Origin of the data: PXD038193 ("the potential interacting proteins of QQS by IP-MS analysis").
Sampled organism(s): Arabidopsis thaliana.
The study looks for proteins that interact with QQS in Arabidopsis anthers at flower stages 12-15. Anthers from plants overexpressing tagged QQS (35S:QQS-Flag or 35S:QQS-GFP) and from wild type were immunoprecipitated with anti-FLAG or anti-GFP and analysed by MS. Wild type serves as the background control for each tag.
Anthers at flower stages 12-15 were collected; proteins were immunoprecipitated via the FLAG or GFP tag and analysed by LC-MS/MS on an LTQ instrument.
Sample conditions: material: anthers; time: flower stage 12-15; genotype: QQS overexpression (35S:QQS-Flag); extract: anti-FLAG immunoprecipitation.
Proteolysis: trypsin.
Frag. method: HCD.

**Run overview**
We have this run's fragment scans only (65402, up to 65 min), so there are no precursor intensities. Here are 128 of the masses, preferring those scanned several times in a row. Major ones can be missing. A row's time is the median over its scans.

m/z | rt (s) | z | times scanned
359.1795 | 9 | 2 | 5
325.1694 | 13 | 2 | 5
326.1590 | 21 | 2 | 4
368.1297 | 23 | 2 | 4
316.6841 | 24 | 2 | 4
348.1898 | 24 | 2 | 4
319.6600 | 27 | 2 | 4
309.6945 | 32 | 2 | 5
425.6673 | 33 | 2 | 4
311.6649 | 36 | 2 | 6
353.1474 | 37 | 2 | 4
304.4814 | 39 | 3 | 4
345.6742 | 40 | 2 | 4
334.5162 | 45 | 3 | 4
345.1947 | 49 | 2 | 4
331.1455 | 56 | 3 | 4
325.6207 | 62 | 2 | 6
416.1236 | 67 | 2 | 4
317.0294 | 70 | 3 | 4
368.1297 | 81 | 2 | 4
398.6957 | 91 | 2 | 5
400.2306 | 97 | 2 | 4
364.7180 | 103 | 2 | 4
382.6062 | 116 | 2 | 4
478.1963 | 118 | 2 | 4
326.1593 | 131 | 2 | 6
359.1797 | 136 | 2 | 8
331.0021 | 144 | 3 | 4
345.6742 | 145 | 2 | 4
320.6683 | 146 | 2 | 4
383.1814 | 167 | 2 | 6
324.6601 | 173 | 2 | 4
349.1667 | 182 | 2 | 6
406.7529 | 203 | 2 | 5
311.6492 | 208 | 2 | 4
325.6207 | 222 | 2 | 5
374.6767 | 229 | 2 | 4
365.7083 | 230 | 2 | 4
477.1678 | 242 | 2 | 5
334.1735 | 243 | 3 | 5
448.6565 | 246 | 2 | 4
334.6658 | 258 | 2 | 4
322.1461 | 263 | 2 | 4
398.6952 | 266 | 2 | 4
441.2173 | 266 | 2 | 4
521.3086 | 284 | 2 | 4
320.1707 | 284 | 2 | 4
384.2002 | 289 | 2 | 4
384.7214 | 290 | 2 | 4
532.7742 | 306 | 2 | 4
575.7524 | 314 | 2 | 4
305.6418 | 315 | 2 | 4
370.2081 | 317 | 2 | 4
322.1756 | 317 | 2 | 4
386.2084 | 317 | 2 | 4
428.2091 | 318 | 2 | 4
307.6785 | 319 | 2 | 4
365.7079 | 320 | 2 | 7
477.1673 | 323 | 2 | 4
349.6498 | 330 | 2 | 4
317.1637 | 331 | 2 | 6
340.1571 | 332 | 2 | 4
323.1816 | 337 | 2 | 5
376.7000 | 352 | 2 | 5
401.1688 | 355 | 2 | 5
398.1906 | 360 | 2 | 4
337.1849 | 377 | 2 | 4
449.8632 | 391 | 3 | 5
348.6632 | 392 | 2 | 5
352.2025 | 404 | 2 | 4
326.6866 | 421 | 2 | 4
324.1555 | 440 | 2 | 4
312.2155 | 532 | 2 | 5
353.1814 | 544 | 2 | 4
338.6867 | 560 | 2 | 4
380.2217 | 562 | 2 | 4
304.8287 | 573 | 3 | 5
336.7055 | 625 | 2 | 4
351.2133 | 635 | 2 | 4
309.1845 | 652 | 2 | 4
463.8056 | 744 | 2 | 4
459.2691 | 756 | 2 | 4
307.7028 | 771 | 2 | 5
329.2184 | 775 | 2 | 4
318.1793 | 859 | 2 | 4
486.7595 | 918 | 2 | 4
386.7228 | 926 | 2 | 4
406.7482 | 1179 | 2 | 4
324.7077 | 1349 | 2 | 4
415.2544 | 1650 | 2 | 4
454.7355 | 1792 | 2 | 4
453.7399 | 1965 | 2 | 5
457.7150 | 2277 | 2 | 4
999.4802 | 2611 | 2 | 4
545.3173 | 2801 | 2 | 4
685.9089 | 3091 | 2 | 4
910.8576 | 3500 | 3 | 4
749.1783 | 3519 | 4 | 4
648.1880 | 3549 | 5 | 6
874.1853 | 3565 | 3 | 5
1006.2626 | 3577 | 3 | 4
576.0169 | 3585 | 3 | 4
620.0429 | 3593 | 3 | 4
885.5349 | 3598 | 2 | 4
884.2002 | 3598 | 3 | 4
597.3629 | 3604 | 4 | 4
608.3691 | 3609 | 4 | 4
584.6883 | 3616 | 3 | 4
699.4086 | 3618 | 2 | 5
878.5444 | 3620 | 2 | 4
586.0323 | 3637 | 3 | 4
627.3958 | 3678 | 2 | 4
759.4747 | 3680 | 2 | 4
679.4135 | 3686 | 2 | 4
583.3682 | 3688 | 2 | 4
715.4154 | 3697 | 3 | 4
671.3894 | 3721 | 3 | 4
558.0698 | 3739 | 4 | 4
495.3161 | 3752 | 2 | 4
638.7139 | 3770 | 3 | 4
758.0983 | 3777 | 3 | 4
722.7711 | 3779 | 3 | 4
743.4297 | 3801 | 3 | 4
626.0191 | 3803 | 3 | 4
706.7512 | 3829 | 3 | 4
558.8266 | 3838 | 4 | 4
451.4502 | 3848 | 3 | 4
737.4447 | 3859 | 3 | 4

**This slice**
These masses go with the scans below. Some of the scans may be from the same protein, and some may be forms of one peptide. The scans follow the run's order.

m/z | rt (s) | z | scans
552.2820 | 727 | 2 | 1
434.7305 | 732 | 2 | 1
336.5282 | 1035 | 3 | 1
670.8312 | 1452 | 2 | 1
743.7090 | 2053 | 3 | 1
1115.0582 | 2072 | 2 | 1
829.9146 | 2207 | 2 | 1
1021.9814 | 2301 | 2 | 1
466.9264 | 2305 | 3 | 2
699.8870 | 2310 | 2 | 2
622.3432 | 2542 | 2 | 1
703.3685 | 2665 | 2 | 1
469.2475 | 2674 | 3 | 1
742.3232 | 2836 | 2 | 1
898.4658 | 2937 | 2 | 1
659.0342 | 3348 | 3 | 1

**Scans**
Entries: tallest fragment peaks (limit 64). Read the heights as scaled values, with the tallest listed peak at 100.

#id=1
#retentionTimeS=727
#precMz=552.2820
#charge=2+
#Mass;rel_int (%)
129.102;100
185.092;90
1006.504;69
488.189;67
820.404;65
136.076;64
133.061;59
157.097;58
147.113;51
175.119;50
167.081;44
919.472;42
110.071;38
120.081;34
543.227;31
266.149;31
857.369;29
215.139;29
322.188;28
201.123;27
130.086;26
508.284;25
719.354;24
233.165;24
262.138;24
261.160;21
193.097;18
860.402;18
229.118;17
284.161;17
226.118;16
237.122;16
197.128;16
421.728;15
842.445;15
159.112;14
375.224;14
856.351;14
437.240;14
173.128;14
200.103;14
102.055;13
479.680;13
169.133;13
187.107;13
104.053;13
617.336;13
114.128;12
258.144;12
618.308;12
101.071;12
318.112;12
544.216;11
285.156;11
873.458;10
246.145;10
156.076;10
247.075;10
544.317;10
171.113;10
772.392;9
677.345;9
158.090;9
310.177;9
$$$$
Sequence: PSVTTNEIDK
Confidence: confident, 99%
Matched peaks: 102.055 -> immonium E | 129.102 -> y1-H2O | 130.086 -> y1-NH3 | 147.113 -> y1 | 157.097 -> a2 | 167.081 -> b2-H2O | 185.092 -> b2 | 262.138 -> y2 | 266.149 -> b3-H2O | 284.161 -> b3 | 375.224 -> y3 | 618.308 -> y5 | 719.354 -> y6 | 820.404 -> y7 | 919.472 -> y8 | 1006.504 -> y9

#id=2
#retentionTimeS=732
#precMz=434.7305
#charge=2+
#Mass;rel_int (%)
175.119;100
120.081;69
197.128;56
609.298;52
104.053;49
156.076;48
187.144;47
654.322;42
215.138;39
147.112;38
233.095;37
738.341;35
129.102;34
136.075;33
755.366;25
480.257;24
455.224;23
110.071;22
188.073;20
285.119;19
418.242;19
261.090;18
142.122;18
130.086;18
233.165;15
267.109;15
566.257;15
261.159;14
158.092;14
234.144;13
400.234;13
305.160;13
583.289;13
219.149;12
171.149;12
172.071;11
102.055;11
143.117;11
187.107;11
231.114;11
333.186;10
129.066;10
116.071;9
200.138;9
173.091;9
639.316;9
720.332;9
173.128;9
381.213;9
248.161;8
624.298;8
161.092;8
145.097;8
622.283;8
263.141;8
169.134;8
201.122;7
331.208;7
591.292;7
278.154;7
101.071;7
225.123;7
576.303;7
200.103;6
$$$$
Sequence: ITAQGLEH
Confidence: confident, 99%
Matched peaks: 101.071 -> immonium Q | 102.055 -> immonium E | 110.071 -> immonium H | 156.076 -> y1 | 187.144 -> a2 | 197.128 -> b2-H2O | 215.138 -> b2 | 267.109 -> y2-H2O | 285.119 -> y2 | 455.224 -> y4 | 566.257 -> y5-NH3 | 583.289 -> y5 | 654.322 -> y6 | 738.341 -> y7-NH3 | 755.366 -> y7

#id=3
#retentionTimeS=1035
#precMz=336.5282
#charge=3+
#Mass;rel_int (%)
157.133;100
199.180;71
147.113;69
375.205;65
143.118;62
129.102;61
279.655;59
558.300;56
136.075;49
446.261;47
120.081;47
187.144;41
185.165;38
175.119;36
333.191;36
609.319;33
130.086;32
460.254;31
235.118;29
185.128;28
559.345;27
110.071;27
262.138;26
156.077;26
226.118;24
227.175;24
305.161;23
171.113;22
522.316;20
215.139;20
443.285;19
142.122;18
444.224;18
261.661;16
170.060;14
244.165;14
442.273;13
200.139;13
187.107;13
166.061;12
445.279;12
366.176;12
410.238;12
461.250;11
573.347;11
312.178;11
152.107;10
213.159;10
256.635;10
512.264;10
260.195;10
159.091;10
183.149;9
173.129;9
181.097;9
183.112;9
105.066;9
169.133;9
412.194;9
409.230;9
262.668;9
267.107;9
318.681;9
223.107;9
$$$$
Sequence: ALLTPHPMK
Confidence: confident, 98%
Matched peaks: 110.071 -> immonium H | 129.102 -> y1-H2O | 130.086 -> y1-NH3 | 147.113 -> y1 | 157.133 -> a2 | 185.128 -> b2 | 256.635 -> y4++ | 305.161 -> y5++ | 375.205 -> y3 | 460.254 -> y8-NH3++ | 512.264 -> y4 | 609.319 -> y5

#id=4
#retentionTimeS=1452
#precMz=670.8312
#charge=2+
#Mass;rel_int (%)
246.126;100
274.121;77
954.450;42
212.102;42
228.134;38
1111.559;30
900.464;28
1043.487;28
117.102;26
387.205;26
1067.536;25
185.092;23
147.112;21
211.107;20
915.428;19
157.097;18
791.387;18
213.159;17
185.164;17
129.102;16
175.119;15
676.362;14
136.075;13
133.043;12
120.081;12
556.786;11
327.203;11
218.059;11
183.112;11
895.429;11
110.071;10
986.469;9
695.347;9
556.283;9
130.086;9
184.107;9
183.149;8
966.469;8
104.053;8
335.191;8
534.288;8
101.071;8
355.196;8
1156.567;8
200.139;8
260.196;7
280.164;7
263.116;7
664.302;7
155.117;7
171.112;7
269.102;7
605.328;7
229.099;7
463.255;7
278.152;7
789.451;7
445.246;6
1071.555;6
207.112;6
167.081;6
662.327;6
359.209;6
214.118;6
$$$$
Sequence: C(+57.02)LIYDAAAQSTK
Confidence: confident, 99%
Matched peaks: 101.071 -> immonium Q | 129.102 -> y1-H2O | 130.086 -> y1-NH3 | 133.043 -> a1 | 136.075 -> immonium Y | 147.112 -> y1 | 214.118 -> internal AAA | 246.126 -> a2 | 274.121 -> b2 | 335.191 -> y3 | 359.209 -> a3 | 387.205 -> b3 | 463.255 -> y4 | 534.288 -> y5 | 605.328 -> y6 | 676.362 -> y7 | 791.387 -> y8 | 954.450 -> y9 | 1067.536 -> y10

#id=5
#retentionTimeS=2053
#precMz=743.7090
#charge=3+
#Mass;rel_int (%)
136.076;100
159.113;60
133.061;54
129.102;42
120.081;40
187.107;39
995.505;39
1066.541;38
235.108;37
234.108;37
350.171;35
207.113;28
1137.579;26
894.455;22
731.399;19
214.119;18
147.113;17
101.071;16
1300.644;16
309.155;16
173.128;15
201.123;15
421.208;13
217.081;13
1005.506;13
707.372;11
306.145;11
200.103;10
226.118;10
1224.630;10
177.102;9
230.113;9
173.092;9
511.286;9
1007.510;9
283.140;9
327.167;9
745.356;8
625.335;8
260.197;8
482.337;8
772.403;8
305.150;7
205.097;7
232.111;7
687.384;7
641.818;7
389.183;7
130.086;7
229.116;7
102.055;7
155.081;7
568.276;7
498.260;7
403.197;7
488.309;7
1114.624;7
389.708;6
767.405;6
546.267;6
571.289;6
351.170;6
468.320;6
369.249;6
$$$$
Sequence: EVKPAAEAQATQPGATIANFTN
Confidence: tentative, 60%
Matched peaks: 101.071 -> immonium Q | 102.055 -> a1 | 120.081 -> immonium F | 133.061 -> y1 | 201.123 -> a2 | 217.081 -> y2-NH3 | 226.118 -> internal PGA | 229.116 -> b2 | 230.113 -> internal GAT | 234.108 -> y2 | 283.140 -> internal QPG | 309.155 -> internal TQP-H2O | 327.167 -> internal TQP | 389.708 -> b8-H2O++ | 498.260 -> b10++ | 511.286 -> internal PGATIA | 707.372 -> b7-H2O | 995.505 -> b10 | 1005.506 -> y10 | 1224.630 -> b12
Apparently also in the isolation window: SVYAATYNEDLLK [z=2] - 147.113 -> y1 | 187.107 -> b2 | 260.197 -> y2 | 350.171 -> b3 | 421.208 -> b4 | 488.309 -> y4 | 894.455 -> y7 | 1066.541 -> y9 | 1137.579 -> y10 | 1300.644 -> y11

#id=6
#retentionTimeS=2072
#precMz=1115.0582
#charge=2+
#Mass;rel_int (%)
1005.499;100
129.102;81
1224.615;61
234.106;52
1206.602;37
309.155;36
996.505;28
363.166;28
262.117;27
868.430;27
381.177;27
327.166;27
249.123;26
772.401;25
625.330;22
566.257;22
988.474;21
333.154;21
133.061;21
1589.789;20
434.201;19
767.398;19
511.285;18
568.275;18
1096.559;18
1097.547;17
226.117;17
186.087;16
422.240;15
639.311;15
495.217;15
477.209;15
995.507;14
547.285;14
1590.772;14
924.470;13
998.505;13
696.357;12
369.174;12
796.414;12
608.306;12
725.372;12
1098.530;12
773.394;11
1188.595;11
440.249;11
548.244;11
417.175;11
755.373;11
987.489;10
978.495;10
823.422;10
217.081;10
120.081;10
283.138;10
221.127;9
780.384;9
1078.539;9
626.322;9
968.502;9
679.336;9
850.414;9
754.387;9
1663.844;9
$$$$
Sequence: EVKPAAEAQATQPGATIANFTN
Confidence: confident, 99%
Matched peaks: 120.081 -> immonium F | 133.061 -> y1 | 186.087 -> internal AN | 217.081 -> y2-NH3 | 221.127 -> internal FT-CO | 226.117 -> internal QP | 234.106 -> y2 | 249.123 -> internal FT | 262.117 -> internal NF | 283.138 -> internal QPG | 309.155 -> internal TQP-H2O | 327.166 -> internal TQP | 333.154 -> internal ANF | 363.166 -> y3-H2O | 369.174 -> internal PAAE | 381.177 -> y3 | 434.201 -> internal ANFT | 440.249 -> internal PGATI | 477.209 -> y4-H2O | 495.217 -> y4 | 511.285 -> internal PGATIA | 548.244 -> y5-H2O | 566.257 -> y5 | 679.336 -> y6 | 725.372 -> b7 | 780.384 -> y7 | 796.414 -> b8 | 823.422 -> b17-H2O++ | 924.470 -> b9 | 978.495 -> b10-NH3 | 987.489 -> y10-H2O | 988.474 -> y10-NH3 | 995.507 -> b10 | 998.505 -> b20++ | 1005.499 -> y10 | 1078.539 -> b11-H2O | 1096.559 -> b11 | 1206.602 -> b12-H2O | 1224.615 -> b12 | 1663.844 -> b17

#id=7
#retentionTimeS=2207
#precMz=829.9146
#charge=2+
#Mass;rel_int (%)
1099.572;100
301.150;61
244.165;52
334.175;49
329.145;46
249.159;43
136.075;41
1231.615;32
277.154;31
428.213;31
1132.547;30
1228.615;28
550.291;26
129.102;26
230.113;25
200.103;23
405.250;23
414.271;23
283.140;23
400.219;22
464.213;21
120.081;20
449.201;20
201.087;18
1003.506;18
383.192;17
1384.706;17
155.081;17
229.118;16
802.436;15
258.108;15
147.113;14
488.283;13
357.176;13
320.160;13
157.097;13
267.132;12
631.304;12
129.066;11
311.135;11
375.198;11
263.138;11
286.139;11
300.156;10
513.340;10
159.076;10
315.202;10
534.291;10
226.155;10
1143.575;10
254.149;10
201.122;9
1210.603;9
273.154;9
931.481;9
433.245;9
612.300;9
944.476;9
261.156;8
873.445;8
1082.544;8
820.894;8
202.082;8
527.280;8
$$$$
Sequence: AGAEVVEC(+57.02)AC(+57.02)VVGLPK
Confidence: confident, 99%
Matched peaks: 129.066 -> b2 | 129.102 -> y1-H2O | 147.113 -> y1 | 200.103 -> b3 | 226.155 -> y2-H2O | 244.165 -> y2 | 258.108 -> internal GAE | 300.156 -> internal AEV | 301.150 -> a4 | 311.135 -> b4-H2O | 329.145 -> b4 | 357.176 -> internal GAEV | 400.219 -> a5 | 414.271 -> y4 | 428.213 -> b5 | 513.340 -> y5 | 527.280 -> b6 | 1003.506 -> y9 | 1132.547 -> y10 | 1231.615 -> y11

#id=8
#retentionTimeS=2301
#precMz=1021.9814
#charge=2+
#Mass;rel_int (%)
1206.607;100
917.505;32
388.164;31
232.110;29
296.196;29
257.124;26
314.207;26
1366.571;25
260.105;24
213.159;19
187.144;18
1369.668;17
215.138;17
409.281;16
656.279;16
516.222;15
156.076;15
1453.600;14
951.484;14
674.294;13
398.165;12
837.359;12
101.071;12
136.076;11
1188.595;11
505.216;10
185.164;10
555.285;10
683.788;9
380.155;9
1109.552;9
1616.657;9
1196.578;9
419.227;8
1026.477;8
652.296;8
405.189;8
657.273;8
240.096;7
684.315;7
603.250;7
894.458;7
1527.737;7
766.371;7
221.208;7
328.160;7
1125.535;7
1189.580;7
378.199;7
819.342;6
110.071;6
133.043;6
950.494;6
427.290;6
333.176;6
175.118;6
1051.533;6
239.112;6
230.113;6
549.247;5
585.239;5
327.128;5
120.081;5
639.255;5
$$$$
Sequence: VITIYSPSDETNAFGDGEK
Confidence: confident, 99%
Matched peaks: 120.081 -> immonium F | 136.076 -> immonium Y | 185.164 -> a2 | 213.159 -> b2 | 296.196 -> b3-H2O | 314.207 -> b3 | 333.176 -> y3 | 378.199 -> internal TIY | 409.281 -> b4-H2O | 427.290 -> b4 | 652.296 -> y6 | 683.788 -> y13++ | 1366.571 -> y13 | 1453.600 -> y14 | 1616.657 -> y15

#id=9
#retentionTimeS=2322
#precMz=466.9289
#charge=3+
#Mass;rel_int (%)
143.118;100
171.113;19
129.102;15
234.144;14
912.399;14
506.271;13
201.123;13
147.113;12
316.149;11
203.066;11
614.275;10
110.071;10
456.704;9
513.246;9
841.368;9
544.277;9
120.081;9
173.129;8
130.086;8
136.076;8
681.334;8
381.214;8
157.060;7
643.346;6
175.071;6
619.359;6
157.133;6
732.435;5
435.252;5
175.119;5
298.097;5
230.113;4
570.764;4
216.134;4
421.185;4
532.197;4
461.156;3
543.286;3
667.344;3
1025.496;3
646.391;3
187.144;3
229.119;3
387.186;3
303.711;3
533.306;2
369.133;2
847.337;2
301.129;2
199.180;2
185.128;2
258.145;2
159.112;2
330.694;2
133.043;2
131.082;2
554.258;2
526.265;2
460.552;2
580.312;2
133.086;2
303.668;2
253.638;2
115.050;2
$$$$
Sequence: ISLSEHLIPAYR
Confidence: confident, 99%
Matched peaks: 110.071 -> immonium H | 136.076 -> immonium Y | 173.129 -> a2 | 175.119 -> y1 | 201.123 -> b2 | 253.638 -> y4++ | 435.252 -> y7++ | 506.271 -> y4 | 543.286 -> y9++ | 619.359 -> y5 | 643.346 -> y11++ | 667.344 -> b6 | 732.435 -> y6
Apparently also in the isolation window: GLSDLAC(+57.02)HYFSK [z=3] - 147.113 -> y1 | 171.113 -> b2 | 234.144 -> y2 | 258.145 -> b3 | 381.214 -> y3 | 544.277 -> y4 | 681.334 -> y5 | 841.368 -> y6 | 912.399 -> y7

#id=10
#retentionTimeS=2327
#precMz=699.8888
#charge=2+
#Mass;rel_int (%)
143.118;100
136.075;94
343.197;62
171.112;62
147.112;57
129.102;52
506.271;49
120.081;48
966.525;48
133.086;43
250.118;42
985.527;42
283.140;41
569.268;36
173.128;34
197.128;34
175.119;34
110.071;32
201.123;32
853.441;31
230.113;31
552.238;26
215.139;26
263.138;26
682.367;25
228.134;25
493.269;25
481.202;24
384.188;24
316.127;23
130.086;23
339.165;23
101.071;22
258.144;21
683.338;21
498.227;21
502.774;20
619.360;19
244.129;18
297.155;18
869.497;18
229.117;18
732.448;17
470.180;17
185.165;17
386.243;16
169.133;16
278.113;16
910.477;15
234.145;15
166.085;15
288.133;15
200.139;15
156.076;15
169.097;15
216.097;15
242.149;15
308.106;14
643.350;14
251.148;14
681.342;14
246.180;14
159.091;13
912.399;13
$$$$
Same neutral mass as scan 9, at another charge and at about the same time. Shared peaks include that scan's b2, y1, y4, y5, y6 and y11++.
Sequence: ISLSEHLIPAYR
Confidence: confident, 99%
Matched peaks: 110.071 -> immonium H | 136.075 -> immonium Y | 173.128 -> a2 | 175.119 -> y1 | 201.123 -> b2 | 506.271 -> y4 | 619.360 -> y5 | 643.350 -> y11++ | 732.448 -> y6 | 869.497 -> y7

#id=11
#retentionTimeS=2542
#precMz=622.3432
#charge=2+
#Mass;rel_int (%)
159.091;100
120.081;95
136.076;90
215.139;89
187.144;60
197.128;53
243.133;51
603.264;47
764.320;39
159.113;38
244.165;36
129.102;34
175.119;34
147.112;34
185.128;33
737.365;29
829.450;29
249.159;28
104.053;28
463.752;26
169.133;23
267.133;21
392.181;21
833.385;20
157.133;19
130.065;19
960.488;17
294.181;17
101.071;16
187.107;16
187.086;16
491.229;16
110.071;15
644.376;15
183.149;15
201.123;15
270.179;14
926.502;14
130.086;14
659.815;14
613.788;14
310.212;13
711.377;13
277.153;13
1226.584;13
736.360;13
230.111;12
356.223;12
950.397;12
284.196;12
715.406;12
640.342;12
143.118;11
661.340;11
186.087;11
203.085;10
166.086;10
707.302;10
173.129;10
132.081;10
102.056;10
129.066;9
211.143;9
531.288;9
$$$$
Sequence: LAVMNALIQDR
Confidence: fairly confident, 90%
Matched peaks: 101.071 -> immonium Q | 104.053 -> immonium M | 157.133 -> a2 | 175.119 -> y1 | 185.128 -> b2 | 284.196 -> b3 | 531.288 -> y4 | 644.376 -> y5 | 715.406 -> y6 | 829.450 -> y7 | 960.488 -> y8
Apparently also in the isolation window: AGGAQAIAAMAWGTDSC(+57.02)PK [z=3] - 129.066 -> b2 | 147.112 -> y1 | 186.087 -> b3 | 244.165 -> y2 | 491.229 -> y4 | 640.342 -> b8 | 707.302 -> y6 | 711.377 -> b9 | 764.320 -> y7 | 950.397 -> y8

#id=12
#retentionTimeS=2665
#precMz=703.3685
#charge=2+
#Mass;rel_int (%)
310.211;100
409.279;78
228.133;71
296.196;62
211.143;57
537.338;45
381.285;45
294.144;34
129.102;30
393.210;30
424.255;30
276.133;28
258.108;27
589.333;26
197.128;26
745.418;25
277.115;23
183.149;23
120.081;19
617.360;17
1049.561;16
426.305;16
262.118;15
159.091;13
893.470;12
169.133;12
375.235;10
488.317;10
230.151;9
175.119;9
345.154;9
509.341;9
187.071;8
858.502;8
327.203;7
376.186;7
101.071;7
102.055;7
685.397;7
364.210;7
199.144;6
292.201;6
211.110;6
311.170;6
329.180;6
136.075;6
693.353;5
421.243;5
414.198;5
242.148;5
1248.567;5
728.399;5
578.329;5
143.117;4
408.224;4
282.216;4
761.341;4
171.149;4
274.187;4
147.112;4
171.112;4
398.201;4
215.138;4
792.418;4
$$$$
Sequence: ADAVGVTVDGLFNK
Confidence: fairly confident, 90%
Matched peaks: 120.081 -> immonium F | 129.102 -> y1-H2O | 147.112 -> y1 | 187.071 -> b2 | 258.108 -> b3 | 408.224 -> y3 | 414.198 -> b5 | 578.329 -> y5 | 693.353 -> y6 | 792.418 -> y7 | 893.470 -> y8 | 1049.561 -> y10
Apparently also in the isolation window: TKPSVNFTDEEIQELTVR [z=3] - 175.119 -> y1 | 230.151 -> b2 | 274.187 -> y2 | 327.203 -> b3 | 375.235 -> y3 | 488.317 -> y4 | 617.360 -> y5 | 745.418 -> y6 | 858.502 -> y7 | 1248.567 -> b11

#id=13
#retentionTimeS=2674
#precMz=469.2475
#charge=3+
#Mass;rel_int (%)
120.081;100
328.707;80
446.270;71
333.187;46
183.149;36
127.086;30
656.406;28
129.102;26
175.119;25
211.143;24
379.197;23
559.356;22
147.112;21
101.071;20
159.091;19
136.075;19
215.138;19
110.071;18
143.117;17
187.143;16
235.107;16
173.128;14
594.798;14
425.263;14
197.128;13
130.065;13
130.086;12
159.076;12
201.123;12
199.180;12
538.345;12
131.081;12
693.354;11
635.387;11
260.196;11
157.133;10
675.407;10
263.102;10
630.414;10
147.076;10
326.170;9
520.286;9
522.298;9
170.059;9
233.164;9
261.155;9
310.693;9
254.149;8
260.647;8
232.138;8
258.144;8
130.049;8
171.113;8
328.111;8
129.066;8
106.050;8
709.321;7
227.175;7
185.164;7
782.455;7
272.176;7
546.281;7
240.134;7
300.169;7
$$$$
Sequence: ADAVGVTVDGLFNK
Confidence: tentative, 60%
Matched peaks: 120.081 -> immonium F | 129.102 -> y1-H2O | 130.086 -> y1-NH3 | 131.081 -> y2++ | 147.112 -> y1 | 159.076 -> a2 | 261.155 -> y2 | 693.354 -> y6

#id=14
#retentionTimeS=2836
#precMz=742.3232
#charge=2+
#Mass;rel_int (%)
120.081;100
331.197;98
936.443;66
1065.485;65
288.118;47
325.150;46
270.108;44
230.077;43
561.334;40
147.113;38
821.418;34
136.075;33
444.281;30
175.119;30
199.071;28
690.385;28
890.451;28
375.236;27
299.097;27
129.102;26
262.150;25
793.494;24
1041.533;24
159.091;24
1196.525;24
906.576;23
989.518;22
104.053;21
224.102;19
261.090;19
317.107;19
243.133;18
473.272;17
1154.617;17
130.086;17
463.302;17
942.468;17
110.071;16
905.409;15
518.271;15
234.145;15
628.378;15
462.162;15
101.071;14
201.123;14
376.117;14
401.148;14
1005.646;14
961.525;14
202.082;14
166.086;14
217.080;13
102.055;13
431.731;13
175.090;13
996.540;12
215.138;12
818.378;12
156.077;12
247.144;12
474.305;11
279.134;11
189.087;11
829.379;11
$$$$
Sequence: ESAMEDMESVLSR
Confidence: confident, 99%
Matched peaks: 102.055 -> a1 | 104.053 -> immonium M | 175.119 -> y1 | 189.087 -> a2 | 199.071 -> b2-H2O | 217.080 -> b2 | 262.150 -> y2 | 270.108 -> b3-H2O | 288.118 -> b3 | 375.236 -> y3 | 376.117 -> internal MED | 401.148 -> b4-H2O | 474.305 -> y4 | 561.334 -> y5 | 821.418 -> y7 | 936.443 -> y8 | 1065.485 -> y9 | 1196.525 -> y10

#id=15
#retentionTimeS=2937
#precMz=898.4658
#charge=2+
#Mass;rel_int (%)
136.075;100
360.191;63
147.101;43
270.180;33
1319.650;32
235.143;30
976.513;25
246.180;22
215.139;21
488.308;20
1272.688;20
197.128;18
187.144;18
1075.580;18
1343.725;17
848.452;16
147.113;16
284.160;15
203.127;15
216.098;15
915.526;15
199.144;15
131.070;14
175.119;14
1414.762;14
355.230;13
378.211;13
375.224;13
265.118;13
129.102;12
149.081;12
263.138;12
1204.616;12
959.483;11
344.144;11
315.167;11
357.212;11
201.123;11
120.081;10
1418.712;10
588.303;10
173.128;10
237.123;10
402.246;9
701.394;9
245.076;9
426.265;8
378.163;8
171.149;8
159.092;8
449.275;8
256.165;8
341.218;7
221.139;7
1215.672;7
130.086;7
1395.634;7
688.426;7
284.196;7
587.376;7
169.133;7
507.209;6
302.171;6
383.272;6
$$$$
Sequence: LTYVDEVQC(+57.02)TVLEVK
Confidence: confident, 99%
Matched peaks: 129.102 -> y1-H2O | 130.086 -> y1-NH3 | 136.075 -> immonium Y | 147.113 -> y1 | 173.128 -> internal TV-CO | 187.144 -> a2 | 197.128 -> b2-H2O | 201.123 -> internal TV | 215.139 -> b2 | 235.143 -> internal YV-CO | 237.123 -> internal TY-CO | 245.076 -> internal DE | 246.180 -> y2 | 263.138 -> internal YV | 265.118 -> internal TY | 344.144 -> internal VDE | 357.212 -> y3-H2O | 360.191 -> b3-H2O | 375.224 -> y3 | 378.163 -> internal YVD | 488.308 -> y4 | 507.209 -> internal YVDE | 587.376 -> y5 | 688.426 -> y6 | 848.452 -> y7 | 959.483 -> y8-NH3 | 976.513 -> y8 | 1075.580 -> y9 | 1204.616 -> y10 | 1319.650 -> y11 | 1418.712 -> y12
Apparently also in the isolation window: VVALAAGSNVTLLADQVR [z=2] - 175.119 -> y1 | 199.144 -> b2 | 270.180 -> b3 | 402.246 -> y3 | 701.394 -> y6 | 915.526 -> y8 | 1215.672 -> y11 | 1272.688 -> y12 | 1343.725 -> y13 | 1414.762 -> y14

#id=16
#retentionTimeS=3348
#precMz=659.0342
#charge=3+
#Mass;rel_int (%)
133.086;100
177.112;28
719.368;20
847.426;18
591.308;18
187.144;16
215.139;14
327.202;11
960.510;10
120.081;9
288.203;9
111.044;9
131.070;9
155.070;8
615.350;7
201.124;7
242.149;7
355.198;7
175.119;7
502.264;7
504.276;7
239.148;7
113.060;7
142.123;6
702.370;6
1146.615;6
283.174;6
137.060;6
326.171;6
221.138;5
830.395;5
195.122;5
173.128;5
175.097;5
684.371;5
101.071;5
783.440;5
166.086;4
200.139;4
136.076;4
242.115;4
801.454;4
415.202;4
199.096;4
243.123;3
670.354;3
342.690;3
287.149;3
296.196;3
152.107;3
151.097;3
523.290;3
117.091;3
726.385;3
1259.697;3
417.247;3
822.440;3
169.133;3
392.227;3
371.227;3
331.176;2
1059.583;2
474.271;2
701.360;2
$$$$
Sequence: LTPSGLFLSVLQQSSEIR
Confidence: confident, 99%
Matched peaks: 101.071 -> immonium Q | 120.081 -> immonium F | 175.119 -> y1 | 187.144 -> a2 | 215.139 -> b2 | 242.115 -> internal PSG | 287.149 -> y5-H2O++ | 288.203 -> y2 | 355.198 -> internal PSGL | 417.247 -> y3 | 502.264 -> internal PSGLF | 504.276 -> y4 | 591.308 -> y5 | 615.350 -> internal PSGLFL | 701.360 -> y6-H2O | 719.368 -> y6 | 830.395 -> y7-NH3 | 847.426 -> y7 | 960.510 -> y8 | 1059.583 -> y9 | 1146.615 -> y10 | 1259.697 -> y11

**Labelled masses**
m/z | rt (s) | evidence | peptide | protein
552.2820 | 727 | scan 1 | PSVTTNEIDK | Methionine aminopeptidase (A0A7G2DUE0)
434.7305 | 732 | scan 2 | ITAQGLEH | Eukaryotic translation initiation factor 5B (A0A7G2E3E1)
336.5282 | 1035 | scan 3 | ALLTPHPMK | Eukaryotic translation initiation factor 5B (A0A7G2E3E1)
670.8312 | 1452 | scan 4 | C(+57.02)LIYDAAAQSTK | Small ribosomal subunit protein bS20c (A0A7G2ELT2)
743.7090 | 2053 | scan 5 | EVKPAAEAQATQPGATIANFTN (uncertain) | Methionine aminopeptidase (A0A7G2DUE0), if the peptide is right
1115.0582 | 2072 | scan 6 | EVKPAAEAQATQPGATIANFTN | Methionine aminopeptidase (A0A7G2DUE0)
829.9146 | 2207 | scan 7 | AGAEVVEC(+57.02)AC(+57.02)VVGLPK | APT2
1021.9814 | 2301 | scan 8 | VITIYSPSDETNAFGDGEK | Uncharacterized protein F8M21_160 (Q9LXF5)
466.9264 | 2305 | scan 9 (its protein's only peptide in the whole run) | ISLSEHLIPAYR | Exocyst subunit Exo70 family protein (A0A7G2E4G3) (rests on one peptide)
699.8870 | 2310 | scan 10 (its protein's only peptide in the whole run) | ISLSEHLIPAYR | Exocyst subunit Exo70 family protein (A0A7G2E4G3) (rests on one peptide)
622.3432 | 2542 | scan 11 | LAVMNALIQDR | KO
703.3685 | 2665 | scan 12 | ADAVGVTVDGLFNK | PTAC16
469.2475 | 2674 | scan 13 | ADAVGVTVDGLFNK (uncertain) | PTAC16, if the peptide is right
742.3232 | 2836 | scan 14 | ESAMEDMESVLSR | Eukaryotic translation initiation factor 5B (A0A7G2E3E1)
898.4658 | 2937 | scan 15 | LTYVDEVQC(+57.02)TVLEVK | Eukaryotic translation initiation factor 5B (A0A7G2E3E1)
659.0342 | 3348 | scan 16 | LTPSGLFLSVLQQSSEIR | Small ribosomal subunit protein bS20c (A0A7G2ELT2)

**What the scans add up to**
- Scans 1 and 6: 2 peptides of Methionine aminopeptidase (AT9943_LOCUS1132, A0A7G2DUE0). These scans cover residues 155-164 and 597-618 of its 618 residues. Scan 5 may belong here too.
- Scans 2, 3, 14 and 15: 4 peptides of Eukaryotic translation initiation factor 5B (AT9943_LOCUS5686, A0A7G2E3E1). These scans cover residues 922-936, 975-983, 1005-1012 and 1033-1045 of its 1311 residues.
- Scans 4 and 16: 2 peptides of Small ribosomal subunit protein bS20c (AT9943_LOCUS11094, A0A7G2ELT2). These scans cover residues 710-739 of its 1037 residues.